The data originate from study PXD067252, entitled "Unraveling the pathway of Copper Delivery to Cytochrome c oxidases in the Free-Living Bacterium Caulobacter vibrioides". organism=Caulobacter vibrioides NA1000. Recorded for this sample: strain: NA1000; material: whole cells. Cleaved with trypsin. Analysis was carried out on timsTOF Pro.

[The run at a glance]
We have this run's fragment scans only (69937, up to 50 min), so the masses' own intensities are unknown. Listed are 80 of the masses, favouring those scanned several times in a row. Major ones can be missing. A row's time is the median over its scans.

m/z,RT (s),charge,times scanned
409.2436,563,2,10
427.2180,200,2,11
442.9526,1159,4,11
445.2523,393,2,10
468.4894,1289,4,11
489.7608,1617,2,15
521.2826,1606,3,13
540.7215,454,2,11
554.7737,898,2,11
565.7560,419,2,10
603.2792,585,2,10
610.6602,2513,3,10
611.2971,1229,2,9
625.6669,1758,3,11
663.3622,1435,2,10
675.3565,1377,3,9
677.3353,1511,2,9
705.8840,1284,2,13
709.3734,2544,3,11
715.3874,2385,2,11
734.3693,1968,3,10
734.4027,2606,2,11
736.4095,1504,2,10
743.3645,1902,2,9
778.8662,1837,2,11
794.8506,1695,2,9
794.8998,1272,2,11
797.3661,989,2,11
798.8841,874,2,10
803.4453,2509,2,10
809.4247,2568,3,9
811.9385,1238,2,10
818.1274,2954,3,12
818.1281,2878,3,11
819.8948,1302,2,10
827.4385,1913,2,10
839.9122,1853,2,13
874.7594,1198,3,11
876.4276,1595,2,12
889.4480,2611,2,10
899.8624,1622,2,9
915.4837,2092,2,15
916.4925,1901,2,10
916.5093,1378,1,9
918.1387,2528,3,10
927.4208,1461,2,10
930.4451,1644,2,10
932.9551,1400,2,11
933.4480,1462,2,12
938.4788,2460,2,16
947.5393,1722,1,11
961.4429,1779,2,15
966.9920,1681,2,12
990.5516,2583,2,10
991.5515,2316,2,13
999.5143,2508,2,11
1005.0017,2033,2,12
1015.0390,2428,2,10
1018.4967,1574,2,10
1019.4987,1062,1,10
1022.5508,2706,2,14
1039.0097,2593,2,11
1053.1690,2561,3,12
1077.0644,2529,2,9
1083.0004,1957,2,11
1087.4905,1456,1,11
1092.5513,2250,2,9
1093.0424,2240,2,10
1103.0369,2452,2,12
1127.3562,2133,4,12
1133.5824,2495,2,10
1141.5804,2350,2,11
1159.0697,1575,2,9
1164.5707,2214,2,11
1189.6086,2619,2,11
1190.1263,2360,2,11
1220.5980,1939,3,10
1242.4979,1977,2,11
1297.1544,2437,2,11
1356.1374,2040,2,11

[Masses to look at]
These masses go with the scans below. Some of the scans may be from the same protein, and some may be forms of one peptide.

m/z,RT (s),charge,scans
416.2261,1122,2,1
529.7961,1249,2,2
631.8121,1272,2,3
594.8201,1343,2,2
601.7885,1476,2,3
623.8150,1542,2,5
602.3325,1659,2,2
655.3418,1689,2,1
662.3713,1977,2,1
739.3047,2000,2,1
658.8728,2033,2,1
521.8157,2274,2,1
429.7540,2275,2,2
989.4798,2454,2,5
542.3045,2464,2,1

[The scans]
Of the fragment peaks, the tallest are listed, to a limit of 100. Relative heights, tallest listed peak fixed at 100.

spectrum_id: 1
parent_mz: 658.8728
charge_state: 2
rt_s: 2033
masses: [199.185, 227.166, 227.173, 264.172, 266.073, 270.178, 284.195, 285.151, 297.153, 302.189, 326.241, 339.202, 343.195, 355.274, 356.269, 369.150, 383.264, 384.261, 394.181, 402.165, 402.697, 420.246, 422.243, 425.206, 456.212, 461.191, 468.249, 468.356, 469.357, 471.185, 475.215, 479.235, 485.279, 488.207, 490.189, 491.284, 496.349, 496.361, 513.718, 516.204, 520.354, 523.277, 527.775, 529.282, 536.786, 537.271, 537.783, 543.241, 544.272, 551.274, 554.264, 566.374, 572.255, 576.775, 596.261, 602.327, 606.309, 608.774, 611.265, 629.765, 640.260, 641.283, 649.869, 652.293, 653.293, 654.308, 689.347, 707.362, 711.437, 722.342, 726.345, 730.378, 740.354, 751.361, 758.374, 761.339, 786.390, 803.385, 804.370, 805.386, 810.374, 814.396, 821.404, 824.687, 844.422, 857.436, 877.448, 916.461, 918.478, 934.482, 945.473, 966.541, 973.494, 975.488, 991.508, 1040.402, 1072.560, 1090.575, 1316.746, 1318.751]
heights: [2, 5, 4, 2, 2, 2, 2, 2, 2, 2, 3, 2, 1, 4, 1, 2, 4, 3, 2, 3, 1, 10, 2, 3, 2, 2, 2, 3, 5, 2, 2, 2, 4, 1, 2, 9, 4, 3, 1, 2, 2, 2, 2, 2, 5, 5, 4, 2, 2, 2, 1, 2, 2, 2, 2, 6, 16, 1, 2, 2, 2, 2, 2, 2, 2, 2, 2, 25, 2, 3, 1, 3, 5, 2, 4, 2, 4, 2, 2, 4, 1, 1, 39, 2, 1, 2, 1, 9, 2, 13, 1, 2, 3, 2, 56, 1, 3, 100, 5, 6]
Identified fragments: 227.17 = b2, 326.24 = b3, 383.26 = b4, 402.17 = int NTDA, 402.70 = y8-NH3^2, 420.25 = y4, 468.36 = a5, 491.28 = y5, 496.35 = b5, 536.79 = y11-H2O^2, 537.27 = y11-NH3^2, 602.33 = y12^2, 606.31 = y6, 649.87 = precursor-H2O^2, 689.35 = y7-H2O, 707.36 = y7, 711.44 = b7, 803.39 = y8-H2O, 804.37 = y8-NH3, 821.40 = y8, 916.46 = y9-H2O, 934.48 = y9, 966.54 = b10-H2O, 973.49 = y10-H2O, 991.51 = y10, 1072.56 = y11-H2O, 1090.58 = y11, 1316.75 = precursor
Candidate: LIVGLNTDASVSK
Confidence: 99%

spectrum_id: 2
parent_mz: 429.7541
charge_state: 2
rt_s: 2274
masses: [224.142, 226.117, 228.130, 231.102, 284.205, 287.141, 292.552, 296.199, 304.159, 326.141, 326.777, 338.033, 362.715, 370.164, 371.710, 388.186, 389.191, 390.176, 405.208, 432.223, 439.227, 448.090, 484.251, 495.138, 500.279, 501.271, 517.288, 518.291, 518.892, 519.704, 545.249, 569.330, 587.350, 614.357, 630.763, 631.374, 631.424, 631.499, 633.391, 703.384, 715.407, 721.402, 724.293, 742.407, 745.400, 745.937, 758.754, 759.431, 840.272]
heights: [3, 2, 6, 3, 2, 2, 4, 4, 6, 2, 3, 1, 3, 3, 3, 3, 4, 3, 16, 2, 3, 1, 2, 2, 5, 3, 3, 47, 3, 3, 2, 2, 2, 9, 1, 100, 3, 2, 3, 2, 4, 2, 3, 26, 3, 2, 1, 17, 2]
Identified fragments: 228.13 = b2, 304.16 = y2, 371.71 = y6-NH3^2, 388.19 = y3-NH3, 405.21 = y3, 500.28 = y4-H2O, 518.29 = y4, 631.37 = y5, 742.41 = y6-NH3, 759.43 = y6
Candidate: VQLLTER
Confidence: 99%

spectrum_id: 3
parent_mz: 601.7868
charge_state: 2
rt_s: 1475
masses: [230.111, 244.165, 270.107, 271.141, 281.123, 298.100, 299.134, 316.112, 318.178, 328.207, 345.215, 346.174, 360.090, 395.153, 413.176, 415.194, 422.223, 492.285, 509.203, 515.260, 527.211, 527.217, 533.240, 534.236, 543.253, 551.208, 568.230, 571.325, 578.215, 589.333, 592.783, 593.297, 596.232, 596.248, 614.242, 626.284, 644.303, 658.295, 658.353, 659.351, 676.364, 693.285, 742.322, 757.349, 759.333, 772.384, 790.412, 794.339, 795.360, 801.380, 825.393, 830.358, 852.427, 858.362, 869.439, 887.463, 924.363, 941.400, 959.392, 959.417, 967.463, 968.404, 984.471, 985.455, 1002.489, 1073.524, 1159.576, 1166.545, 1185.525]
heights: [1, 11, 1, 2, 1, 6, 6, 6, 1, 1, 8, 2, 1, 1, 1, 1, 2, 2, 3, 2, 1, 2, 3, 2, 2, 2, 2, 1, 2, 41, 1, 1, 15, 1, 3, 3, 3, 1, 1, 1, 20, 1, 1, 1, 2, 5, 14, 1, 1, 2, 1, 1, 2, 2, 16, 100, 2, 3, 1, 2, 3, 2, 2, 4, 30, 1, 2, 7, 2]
Identified fragments: 244.17 = y2, 281.12 = int PNS-H2O, 298.10 = b3-H2O, 299.13 = int PNS, 316.11 = b3, 345.22 = y3, 346.17 = int PFT, 395.15 = b4-H2O, 492.29 = y4, 509.20 = b5-H2O, 527.21 = b5, 543.25 = int PNSPF, 571.33 = y5-H2O, 589.33 = y5, 592.78 = precursor-H2O^2, 596.23 = b6-H2O, 614.24 = b6, 644.30 = int PNSPFT, 658.35 = y6-H2O, 659.35 = y6-NH3, 676.36 = y6, 693.29 = b7-H2O, 772.38 = y7-H2O, 790.41 = y7, 858.36 = b8, 869.44 = y8-H2O, 887.46 = y8, 941.40 = b9-H2O, 959.42 = b9, 984.47 = y9-H2O, 985.46 = y9-NH3, 1002.49 = y9, 1073.52 = y10
Candidate: EADPNSPFTPK
Confidence: 99%

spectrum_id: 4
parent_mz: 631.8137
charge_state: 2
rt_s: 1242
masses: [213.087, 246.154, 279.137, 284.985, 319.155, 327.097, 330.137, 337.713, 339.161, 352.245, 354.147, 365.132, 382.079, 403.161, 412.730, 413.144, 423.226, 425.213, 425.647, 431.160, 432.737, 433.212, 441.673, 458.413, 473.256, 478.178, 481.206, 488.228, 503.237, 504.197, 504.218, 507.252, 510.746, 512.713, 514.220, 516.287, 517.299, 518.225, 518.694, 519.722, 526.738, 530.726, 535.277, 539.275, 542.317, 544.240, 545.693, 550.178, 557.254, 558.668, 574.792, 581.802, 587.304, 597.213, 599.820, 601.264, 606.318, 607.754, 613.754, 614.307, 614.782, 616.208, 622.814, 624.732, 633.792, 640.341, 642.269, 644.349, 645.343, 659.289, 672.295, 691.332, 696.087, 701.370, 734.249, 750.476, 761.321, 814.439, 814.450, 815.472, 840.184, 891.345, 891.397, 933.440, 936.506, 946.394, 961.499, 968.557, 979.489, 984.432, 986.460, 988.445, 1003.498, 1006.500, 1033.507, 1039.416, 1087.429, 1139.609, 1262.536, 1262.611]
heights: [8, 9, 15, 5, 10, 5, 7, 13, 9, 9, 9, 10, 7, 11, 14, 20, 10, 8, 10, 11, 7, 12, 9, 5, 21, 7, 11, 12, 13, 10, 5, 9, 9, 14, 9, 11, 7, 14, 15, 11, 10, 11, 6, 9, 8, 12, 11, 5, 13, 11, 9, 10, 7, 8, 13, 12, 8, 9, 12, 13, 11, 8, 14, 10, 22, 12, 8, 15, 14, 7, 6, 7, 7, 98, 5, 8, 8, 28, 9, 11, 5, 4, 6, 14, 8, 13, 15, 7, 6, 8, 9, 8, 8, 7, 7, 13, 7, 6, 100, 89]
Identified fragments: 213.09 = b2-H2O, 246.15 = y2, 431.16 = b4-H2O, 516.29 = y5, 544.24 = b5-H2O, 601.26 = b6-H2O, 622.81 = precursor-H2O^2, 644.35 = y7, 701.37 = y8, 814.45 = y9, 961.50 = y10, 1262.61 = precursor
Candidate: ETAM(ox)LGGAGNVAR
Confidence: 99%

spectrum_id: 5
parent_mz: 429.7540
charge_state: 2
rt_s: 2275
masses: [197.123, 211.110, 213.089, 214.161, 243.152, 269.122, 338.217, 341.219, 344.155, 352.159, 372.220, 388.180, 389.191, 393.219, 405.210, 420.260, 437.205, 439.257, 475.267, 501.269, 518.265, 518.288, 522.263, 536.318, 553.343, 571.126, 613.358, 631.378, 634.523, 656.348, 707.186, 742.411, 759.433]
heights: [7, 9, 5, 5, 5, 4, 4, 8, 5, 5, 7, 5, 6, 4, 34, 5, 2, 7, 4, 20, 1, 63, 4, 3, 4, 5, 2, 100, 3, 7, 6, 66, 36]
Same precursor as scan 2 and at about the same time. Recurring here: scan 2's y3, y4, y5 and y6.
Identified fragments: 211.11 = b2-NH3, 341.22 = b3, 388.18 = y3-NH3, 405.21 = y3, 501.27 = y4-NH3, 518.29 = y4, 613.36 = y5-H2O, 631.38 = y5, 742.41 = y6-NH3, 759.43 = y6
Candidate: VQLLTER
Confidence: 98%

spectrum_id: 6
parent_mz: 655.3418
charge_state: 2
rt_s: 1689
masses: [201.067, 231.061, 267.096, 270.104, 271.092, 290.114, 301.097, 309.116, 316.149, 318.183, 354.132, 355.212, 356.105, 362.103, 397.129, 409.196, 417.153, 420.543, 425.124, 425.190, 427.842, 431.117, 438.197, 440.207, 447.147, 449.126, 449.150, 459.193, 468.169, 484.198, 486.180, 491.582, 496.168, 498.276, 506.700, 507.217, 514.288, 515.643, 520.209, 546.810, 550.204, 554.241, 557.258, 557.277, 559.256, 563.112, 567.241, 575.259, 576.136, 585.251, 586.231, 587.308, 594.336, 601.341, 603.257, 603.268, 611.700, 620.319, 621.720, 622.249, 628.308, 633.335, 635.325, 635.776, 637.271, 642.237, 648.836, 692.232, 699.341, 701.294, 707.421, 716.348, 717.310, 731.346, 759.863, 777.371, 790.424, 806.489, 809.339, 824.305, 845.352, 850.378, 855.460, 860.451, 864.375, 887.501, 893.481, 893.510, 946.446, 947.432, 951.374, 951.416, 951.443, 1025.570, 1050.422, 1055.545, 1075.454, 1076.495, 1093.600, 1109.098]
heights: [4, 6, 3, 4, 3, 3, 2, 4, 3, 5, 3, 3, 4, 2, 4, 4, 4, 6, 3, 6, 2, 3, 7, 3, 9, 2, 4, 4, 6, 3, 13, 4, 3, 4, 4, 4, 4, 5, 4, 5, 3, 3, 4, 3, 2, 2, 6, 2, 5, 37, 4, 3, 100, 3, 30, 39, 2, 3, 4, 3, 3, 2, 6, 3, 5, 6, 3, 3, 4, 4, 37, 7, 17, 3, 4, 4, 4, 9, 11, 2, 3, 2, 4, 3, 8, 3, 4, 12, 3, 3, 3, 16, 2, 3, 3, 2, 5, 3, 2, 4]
Identified fragments: 316.15 = int ESV, 486.18 = b5-H2O, 585.25 = b6-H2O, 594.34 = y5, 603.26 = b6, 707.42 = y6, 716.35 = b7, 806.49 = y7, 1093.60 = y10
Candidate: DTAESVIPPQPR
Confidence: 90%

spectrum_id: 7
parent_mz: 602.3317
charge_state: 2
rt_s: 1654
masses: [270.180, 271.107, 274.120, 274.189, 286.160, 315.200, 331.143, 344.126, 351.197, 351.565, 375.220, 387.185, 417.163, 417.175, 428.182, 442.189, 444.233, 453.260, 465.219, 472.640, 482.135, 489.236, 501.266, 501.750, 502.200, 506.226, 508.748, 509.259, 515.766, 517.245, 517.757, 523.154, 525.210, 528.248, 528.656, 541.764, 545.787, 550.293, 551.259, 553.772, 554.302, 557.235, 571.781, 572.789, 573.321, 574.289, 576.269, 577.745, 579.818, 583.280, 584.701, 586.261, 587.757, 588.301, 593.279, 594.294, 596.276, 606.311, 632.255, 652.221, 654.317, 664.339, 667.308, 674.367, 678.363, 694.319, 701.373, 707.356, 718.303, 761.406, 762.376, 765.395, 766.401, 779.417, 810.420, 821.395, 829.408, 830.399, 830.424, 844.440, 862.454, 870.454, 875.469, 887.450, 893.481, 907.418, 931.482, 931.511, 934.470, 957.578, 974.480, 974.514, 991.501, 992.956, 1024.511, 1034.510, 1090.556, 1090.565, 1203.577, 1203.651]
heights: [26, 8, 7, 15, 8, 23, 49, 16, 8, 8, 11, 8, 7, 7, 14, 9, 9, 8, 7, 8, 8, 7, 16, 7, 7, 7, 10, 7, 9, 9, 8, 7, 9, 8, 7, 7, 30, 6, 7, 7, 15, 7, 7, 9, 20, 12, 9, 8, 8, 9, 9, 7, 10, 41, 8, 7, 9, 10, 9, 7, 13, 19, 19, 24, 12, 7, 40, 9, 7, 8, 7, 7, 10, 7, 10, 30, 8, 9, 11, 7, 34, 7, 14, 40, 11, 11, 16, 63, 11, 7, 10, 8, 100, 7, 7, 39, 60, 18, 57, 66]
Against scan 1, the neutral mass is about 113.08 Da lighter. The peaks in common include that scan's y6, y7, y8, y9, y10 and y11. Shifted by that mass, divided by the ion's charge: scan 1's b4 to 270.18 (b3 here), y12^2 to 545.79 (y11^2 here).
Identified fragments: 270.18 = b3, 315.20 = y3-H2O, 545.79 = y11^2, 588.30 = y6-H2O, 606.31 = y6, 707.36 = y7, 766.40 = b8-H2O, 821.40 = y8, 934.47 = y9, 974.48 = y10-NH3, 991.50 = y10, 1090.57 = y11, 1203.65 = precursor
Candidate: IVGLNTDASVSK
Confidence: 99%

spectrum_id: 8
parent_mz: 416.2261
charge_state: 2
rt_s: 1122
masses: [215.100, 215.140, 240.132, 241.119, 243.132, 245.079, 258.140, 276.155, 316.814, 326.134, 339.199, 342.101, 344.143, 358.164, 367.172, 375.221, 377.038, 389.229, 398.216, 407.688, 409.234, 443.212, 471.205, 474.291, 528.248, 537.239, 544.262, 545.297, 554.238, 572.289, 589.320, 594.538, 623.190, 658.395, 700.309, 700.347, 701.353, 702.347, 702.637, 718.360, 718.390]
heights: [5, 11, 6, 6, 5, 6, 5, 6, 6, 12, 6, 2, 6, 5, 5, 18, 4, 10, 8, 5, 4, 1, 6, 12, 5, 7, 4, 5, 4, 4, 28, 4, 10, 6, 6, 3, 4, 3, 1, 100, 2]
Identified fragments: 215.10 = int DV, 215.14 = a2, 243.13 = b2, 258.14 = y2-H2O, 276.16 = y2, 326.13 = int EDV-H2O, 344.14 = int EDV, 358.16 = b3, 375.22 = y3, 443.21 = int EDVV, 474.29 = y4, 572.29 = y5-NH3, 589.32 = y5, 700.35 = y6-H2O, 718.36 = y6
Candidate: IEDVVEK
Confidence: 99%

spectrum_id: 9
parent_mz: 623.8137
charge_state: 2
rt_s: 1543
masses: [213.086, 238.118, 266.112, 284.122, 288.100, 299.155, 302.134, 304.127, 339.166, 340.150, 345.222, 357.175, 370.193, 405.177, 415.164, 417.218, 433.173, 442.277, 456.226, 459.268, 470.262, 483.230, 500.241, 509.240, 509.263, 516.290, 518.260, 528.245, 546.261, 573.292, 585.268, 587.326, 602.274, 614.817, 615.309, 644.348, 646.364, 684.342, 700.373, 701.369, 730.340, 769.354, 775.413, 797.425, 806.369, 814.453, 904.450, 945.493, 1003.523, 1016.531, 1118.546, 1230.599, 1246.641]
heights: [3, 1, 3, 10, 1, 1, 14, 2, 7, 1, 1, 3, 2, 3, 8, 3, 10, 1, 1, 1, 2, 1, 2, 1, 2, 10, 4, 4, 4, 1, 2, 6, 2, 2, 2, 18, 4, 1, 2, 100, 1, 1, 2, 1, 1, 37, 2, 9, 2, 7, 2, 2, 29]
Relative to scan 4, this peptide measures about 16.00 Da lighter. The peaks in common include that scan's y5, y7, y8 and y9. Shifted by that mass: scan 4's y10 to 945.49.
Identified fragments: 213.09 = b2-H2O, 284.12 = b3-H2O, 302.13 = b3, 345.22 = y3, 405.18 = a4, 415.16 = b4-H2O, 417.22 = int TAML, 433.17 = b4, 459.27 = y4, 516.29 = y5, 518.26 = a5, 528.25 = b5-H2O, 546.26 = b5, 585.27 = b6-H2O, 587.33 = y6, 644.35 = y7, 684.34 = y8-NH3, 701.37 = y8, 797.43 = y9-NH3, 814.45 = y9, 945.49 = y10, 1016.53 = y11
Candidate: ETAMLGGAGNVAR
Confidence: 99%
Another precursor seems to contribute: KDVEEGFPAVR/2 at m/z 623.82, with 442.28 = y4, 646.36 = y6, 775.41 = y7, 904.45 = y8, 1003.52 = y9, 1118.55 = y10

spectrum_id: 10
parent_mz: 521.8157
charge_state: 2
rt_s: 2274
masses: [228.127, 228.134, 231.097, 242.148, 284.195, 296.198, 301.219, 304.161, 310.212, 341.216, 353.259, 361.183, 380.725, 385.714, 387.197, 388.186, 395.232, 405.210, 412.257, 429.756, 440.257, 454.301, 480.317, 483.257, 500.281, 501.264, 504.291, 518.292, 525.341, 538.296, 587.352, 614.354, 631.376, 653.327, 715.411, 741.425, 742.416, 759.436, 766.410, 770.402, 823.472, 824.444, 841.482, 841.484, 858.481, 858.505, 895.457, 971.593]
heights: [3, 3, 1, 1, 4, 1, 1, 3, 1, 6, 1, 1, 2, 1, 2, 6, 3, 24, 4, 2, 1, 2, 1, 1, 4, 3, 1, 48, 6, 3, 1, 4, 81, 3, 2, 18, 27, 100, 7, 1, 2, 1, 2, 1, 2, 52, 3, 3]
Relative to scan 2, the neutral mass is about 184.12 Da heavier. Shared peaks include scan 2's y2, y3, y4, y5 and y6. Shifted by that mass: scan 2's b2 to 412.26 (b4 here).
Identified fragments: 228.13 = int VQ, 231.10 = int TE, 242.15 = int QL, 284.20 = b3, 304.16 = y2, 341.22 = int LVQ, 387.20 = y3-H2O, 388.19 = y3-NH3, 395.23 = b4-NH3, 405.21 = y3, 412.26 = b4, 429.76 = y7^2, 454.30 = int LVQL, 500.28 = y4-H2O, 501.26 = y4-NH3, 518.29 = y4, 525.34 = b5, 614.35 = y5-NH3, 631.38 = y5, 741.43 = y6-H2O, 742.42 = y6-NH3, 759.44 = y6, 841.48 = y7-NH3, 858.51 = y7, 971.59 = y8
Candidate: ALVQLLTER
Confidence: 99%
Another precursor seems to contribute: FELDSYLR/2 at m/z 521.76, with 538.30 = y4, 653.33 = y5, 766.41 = y6, 895.46 = y7

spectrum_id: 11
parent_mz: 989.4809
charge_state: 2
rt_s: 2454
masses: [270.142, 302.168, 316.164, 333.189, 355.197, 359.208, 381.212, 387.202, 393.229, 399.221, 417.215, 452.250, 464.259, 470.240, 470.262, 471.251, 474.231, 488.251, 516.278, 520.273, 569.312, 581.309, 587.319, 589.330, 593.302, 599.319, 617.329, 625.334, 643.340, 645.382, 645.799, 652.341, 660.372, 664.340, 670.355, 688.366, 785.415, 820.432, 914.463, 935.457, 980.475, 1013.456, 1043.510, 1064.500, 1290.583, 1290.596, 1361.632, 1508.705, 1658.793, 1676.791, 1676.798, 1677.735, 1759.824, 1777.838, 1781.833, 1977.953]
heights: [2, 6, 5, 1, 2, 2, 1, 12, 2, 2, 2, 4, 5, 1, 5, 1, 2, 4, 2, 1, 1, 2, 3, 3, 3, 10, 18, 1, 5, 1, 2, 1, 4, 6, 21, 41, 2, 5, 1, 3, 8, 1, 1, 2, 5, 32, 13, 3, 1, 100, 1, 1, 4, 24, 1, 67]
Identified fragments: 270.14 = int TPA, 302.17 = b3, 316.16 = int PAF, 381.21 = b4-H2O, 387.20 = int PAFA, 393.23 = y3, 399.22 = b4, 417.22 = int TPAF, 452.25 = b5-H2O, 464.26 = y4, 470.26 = b5, 589.33 = a6, 593.30 = y5, 599.32 = b6-H2O, 617.33 = b6, 645.80 = y12^2, 660.37 = a7, 664.34 = y6, 670.36 = b7-H2O, 688.37 = b7, 785.42 = b8, 820.43 = y8, 914.46 = b9, 935.46 = y9, 980.48 = precursor-H2O^2, 1043.51 = b10, 1064.50 = y10, 1290.60 = y12, 1361.63 = y13, 1508.71 = y14, 1658.79 = y16-H2O, 1676.79 = y16, 1759.82 = y17-H2O, 1777.84 = y17, 1977.95 = precursor
Candidate: SLTPAFAPEEDGVAEAFAR
Confidence: 99%

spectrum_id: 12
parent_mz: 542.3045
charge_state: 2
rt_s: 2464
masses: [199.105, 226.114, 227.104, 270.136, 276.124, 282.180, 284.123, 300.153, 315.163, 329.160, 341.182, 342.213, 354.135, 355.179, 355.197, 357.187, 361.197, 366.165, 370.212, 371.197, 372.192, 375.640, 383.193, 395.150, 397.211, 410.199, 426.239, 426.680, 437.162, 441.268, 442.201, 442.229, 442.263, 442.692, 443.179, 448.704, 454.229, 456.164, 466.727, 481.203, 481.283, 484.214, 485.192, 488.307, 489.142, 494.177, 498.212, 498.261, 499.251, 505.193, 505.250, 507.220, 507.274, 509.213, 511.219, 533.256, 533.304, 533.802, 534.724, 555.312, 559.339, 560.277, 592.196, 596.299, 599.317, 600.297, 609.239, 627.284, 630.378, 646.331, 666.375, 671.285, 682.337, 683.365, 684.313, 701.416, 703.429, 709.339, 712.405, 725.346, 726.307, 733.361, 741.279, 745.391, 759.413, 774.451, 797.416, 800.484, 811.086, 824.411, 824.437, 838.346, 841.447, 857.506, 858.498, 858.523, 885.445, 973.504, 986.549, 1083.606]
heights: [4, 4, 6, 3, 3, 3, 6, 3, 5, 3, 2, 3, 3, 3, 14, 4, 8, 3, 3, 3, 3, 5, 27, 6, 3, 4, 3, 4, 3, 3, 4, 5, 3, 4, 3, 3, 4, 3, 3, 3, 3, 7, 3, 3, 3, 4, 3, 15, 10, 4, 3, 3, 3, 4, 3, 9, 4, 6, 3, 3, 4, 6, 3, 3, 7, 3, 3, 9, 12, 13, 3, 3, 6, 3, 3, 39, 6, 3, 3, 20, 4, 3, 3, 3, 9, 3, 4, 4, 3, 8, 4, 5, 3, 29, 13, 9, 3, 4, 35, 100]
Identified fragments: no ion series assigned
Candidate: no peptide assigned

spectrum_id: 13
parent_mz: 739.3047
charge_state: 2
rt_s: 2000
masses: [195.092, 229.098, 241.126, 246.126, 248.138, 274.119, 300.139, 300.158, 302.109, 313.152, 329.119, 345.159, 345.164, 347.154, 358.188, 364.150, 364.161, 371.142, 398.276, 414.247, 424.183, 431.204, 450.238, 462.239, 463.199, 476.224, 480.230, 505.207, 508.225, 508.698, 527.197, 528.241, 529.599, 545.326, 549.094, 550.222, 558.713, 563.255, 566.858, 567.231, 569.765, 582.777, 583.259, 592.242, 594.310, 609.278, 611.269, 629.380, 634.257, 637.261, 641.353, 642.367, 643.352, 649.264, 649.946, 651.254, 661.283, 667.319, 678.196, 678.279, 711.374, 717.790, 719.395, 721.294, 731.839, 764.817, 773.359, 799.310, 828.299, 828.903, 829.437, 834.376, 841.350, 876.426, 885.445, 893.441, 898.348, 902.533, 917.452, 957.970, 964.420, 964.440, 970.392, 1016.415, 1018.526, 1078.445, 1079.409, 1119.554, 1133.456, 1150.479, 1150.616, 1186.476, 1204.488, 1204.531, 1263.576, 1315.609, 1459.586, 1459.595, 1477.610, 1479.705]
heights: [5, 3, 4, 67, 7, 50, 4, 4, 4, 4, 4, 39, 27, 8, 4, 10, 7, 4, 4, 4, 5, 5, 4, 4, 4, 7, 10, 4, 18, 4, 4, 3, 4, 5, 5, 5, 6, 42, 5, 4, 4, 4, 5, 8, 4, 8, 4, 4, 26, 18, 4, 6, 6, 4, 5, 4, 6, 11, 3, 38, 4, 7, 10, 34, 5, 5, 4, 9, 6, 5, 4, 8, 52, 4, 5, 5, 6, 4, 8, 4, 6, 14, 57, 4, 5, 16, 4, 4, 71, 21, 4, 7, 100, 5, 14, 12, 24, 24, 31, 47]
Identified fragments: 246.13 = a2, 274.12 = b2, 345.16 = b3, 364.15 = int AYE, 476.22 = y3, 480.23 = a4, 508.23 = b4, 558.71 = y8-NH3^2, 563.26 = y4, 567.23 = y8^2, 637.26 = b5, 678.28 = y5, 841.35 = y6, 970.39 = y7, 1133.46 = y8, 1186.48 = y9-H2O, 1204.49 = y9, 1477.61 = precursor
Candidate: C(cam)IAYEYDSWDR
Confidence: 99%
Another precursor seems to contribute: VILADEISPDSC(cam)R/2 at m/z 737.86, with 634.26 = y5, 641.35 = b6, 721.29 = y6, 834.38 = y7, 1078.45 = y9

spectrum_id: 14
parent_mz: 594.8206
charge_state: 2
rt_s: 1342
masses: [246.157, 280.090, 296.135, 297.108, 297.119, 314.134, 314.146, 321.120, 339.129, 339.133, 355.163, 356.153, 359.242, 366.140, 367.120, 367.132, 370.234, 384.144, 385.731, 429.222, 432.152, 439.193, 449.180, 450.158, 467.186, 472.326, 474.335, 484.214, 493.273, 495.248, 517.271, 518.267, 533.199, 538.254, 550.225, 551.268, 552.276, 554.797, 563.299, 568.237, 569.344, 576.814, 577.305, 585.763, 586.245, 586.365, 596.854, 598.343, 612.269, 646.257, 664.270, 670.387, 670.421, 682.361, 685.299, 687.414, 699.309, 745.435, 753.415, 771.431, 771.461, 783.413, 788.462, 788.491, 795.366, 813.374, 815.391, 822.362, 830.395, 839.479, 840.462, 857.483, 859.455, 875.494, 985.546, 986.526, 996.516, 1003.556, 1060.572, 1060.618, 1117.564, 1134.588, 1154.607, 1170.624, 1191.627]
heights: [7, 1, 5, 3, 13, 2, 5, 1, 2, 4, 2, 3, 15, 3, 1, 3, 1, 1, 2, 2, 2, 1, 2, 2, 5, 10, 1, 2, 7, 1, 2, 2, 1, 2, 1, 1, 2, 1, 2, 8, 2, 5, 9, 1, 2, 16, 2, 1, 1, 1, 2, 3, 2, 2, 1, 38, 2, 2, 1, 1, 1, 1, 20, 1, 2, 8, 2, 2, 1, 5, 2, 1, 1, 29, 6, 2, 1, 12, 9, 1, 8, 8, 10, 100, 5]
Identified fragments: 246.16 = y2, 296.14 = b3-H2O, 297.12 = b3-NH3, 314.15 = b3, 359.24 = y3, 385.73 = y7-H2O^2, 472.33 = y4, 484.21 = b5-H2O, 493.27 = y9-H2O^2, 569.34 = y5-NH3, 586.25 = b6-NH3, 586.37 = y5, 670.39 = y6-NH3, 687.41 = y6, 699.31 = b7-H2O, 771.43 = y7-NH3, 788.46 = y7, 813.37 = b8-NH3, 830.40 = b8, 857.48 = y8-H2O, 875.49 = y8, 985.55 = y9-H2O, 986.53 = y9-NH3, 996.52 = b10-H2O, 1003.56 = y9, 1060.57 = y10
Candidate: QGQSTTNLIAR
Confidence: 99%

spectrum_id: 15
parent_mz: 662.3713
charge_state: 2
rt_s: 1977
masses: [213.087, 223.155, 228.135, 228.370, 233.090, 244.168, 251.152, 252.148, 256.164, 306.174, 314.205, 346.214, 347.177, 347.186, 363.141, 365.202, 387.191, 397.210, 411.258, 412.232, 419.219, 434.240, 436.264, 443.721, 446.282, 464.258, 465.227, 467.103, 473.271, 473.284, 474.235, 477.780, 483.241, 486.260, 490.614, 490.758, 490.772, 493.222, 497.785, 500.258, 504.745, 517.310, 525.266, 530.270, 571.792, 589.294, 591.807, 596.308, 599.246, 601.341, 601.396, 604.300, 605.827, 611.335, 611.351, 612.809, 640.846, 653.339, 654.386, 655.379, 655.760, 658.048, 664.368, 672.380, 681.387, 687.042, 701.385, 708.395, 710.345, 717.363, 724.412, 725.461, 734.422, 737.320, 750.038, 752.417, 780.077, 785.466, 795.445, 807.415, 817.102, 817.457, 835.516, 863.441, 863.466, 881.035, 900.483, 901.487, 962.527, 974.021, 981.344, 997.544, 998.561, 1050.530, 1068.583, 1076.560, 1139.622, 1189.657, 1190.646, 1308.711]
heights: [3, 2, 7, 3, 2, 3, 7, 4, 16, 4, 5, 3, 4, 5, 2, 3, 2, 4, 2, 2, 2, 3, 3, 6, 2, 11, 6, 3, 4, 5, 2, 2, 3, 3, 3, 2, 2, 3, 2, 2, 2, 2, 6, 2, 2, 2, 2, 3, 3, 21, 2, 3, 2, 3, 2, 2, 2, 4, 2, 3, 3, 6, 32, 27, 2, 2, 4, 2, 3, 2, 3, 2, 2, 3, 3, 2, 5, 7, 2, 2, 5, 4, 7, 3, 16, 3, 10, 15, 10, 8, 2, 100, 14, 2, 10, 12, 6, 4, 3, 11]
Identified fragments: 256.16 = b3, 397.21 = int APDL, 473.28 = y4, 490.76 = y9-NH3^2, 525.27 = int PDLAQ, 596.31 = int PDLAQA, 601.34 = y5, 605.83 = y12^2, 672.38 = y6, 785.47 = y7, 900.48 = y8, 997.54 = y9, 1068.58 = y10, 1139.62 = y11
Candidate: LAAAPDLAQANLR
Confidence: 99%

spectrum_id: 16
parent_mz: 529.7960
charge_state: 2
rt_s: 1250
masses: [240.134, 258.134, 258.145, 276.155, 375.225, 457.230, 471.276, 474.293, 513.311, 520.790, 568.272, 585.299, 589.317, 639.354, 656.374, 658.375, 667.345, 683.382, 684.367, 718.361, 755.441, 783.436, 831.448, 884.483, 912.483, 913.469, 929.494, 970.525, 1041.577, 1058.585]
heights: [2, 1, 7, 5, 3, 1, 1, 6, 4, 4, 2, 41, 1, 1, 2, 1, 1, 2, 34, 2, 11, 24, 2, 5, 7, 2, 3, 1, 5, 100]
Compared with scan 8, this peptide measures about 227.14 Da heavier. Shared peaks include that scan's y2, y3, y4, y5 and y6. Moved by the same mass: that scan's b3 to 585.30 (b5 here).
Identified fragments: 258.15 = y2-H2O, 276.16 = y2, 375.23 = y3, 457.23 = int IEDV, 474.29 = y4, 520.79 = precursor-H2O^2, 568.27 = b5-NH3, 585.30 = b5, 589.32 = y5, 656.37 = a6, 667.35 = b6-NH3, 684.37 = b6, 718.36 = y6, 755.44 = a7, 783.44 = b7, 831.45 = y7, 884.48 = a8, 912.48 = b8, 970.53 = y8-NH3, 1058.59 = precursor
Candidate: ARIEDVVEK
Confidence: 99%

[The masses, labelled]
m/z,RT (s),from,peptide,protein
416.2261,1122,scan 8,IEDVVEK,chorismate mutase (A0A0H3C6N4)
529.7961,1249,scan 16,ARIEDVVEK,chorismate mutase (A0A0H3C6N4)
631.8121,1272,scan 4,ETAM(ox)LGGAGNVAR,hldE
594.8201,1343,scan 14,QGQSTTNLIAR,hldE
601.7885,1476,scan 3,EADPNSPFTPK,Acetylornithine deacetylase (A0A0H3CFT4)
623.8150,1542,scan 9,ETAMLGGAGNVAR,hldE
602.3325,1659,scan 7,IVGLNTDASVSK,hldE
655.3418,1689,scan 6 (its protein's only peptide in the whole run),DTAESVIPPQPR,Transport permease protein (A0A0H3C8S9) (rests on one peptide)
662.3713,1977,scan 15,LAAAPDLAQANLR,Acetylornithine deacetylase (A0A0H3CFT4)
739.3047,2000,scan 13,C(cam)IAYEYDSWDR,chorismate mutase (A0A0H3C6N4)
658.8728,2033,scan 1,LIVGLNTDASVSK,hldE
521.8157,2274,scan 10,ALVQLLTER,chorismate mutase (A0A0H3C6N4)
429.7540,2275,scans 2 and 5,VQLLTER,chorismate mutase (A0A0H3C6N4)
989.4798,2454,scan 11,SLTPAFAPEEDGVAEAFAR,Acetylornithine deacetylase (A0A0H3CFT4)
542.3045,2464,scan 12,no label,-

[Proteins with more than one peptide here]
- Scans 1, 4, 7, 9 and 14: 4 peptides of Bifunctional protein HldE (hldE, Q9A2C5). These scans cover residues 50-62, 380-392 and 470-480 of its 483 residues.
- Scans 2, 5, 8, 10, 13 and 16: 5 peptides of chorismate mutase (CCNA_01173, A0A0H3C6N4). These scans cover residues 33-41, 62-70 and 96-106 of its 109 residues.
- Scans 3, 11 and 15: 3 peptides of Acetylornithine deacetylase (CCNA_03746, A0A0H3CFT4). These scans cover residues 119-131, 227-237 and 306-324 of its 391 residues.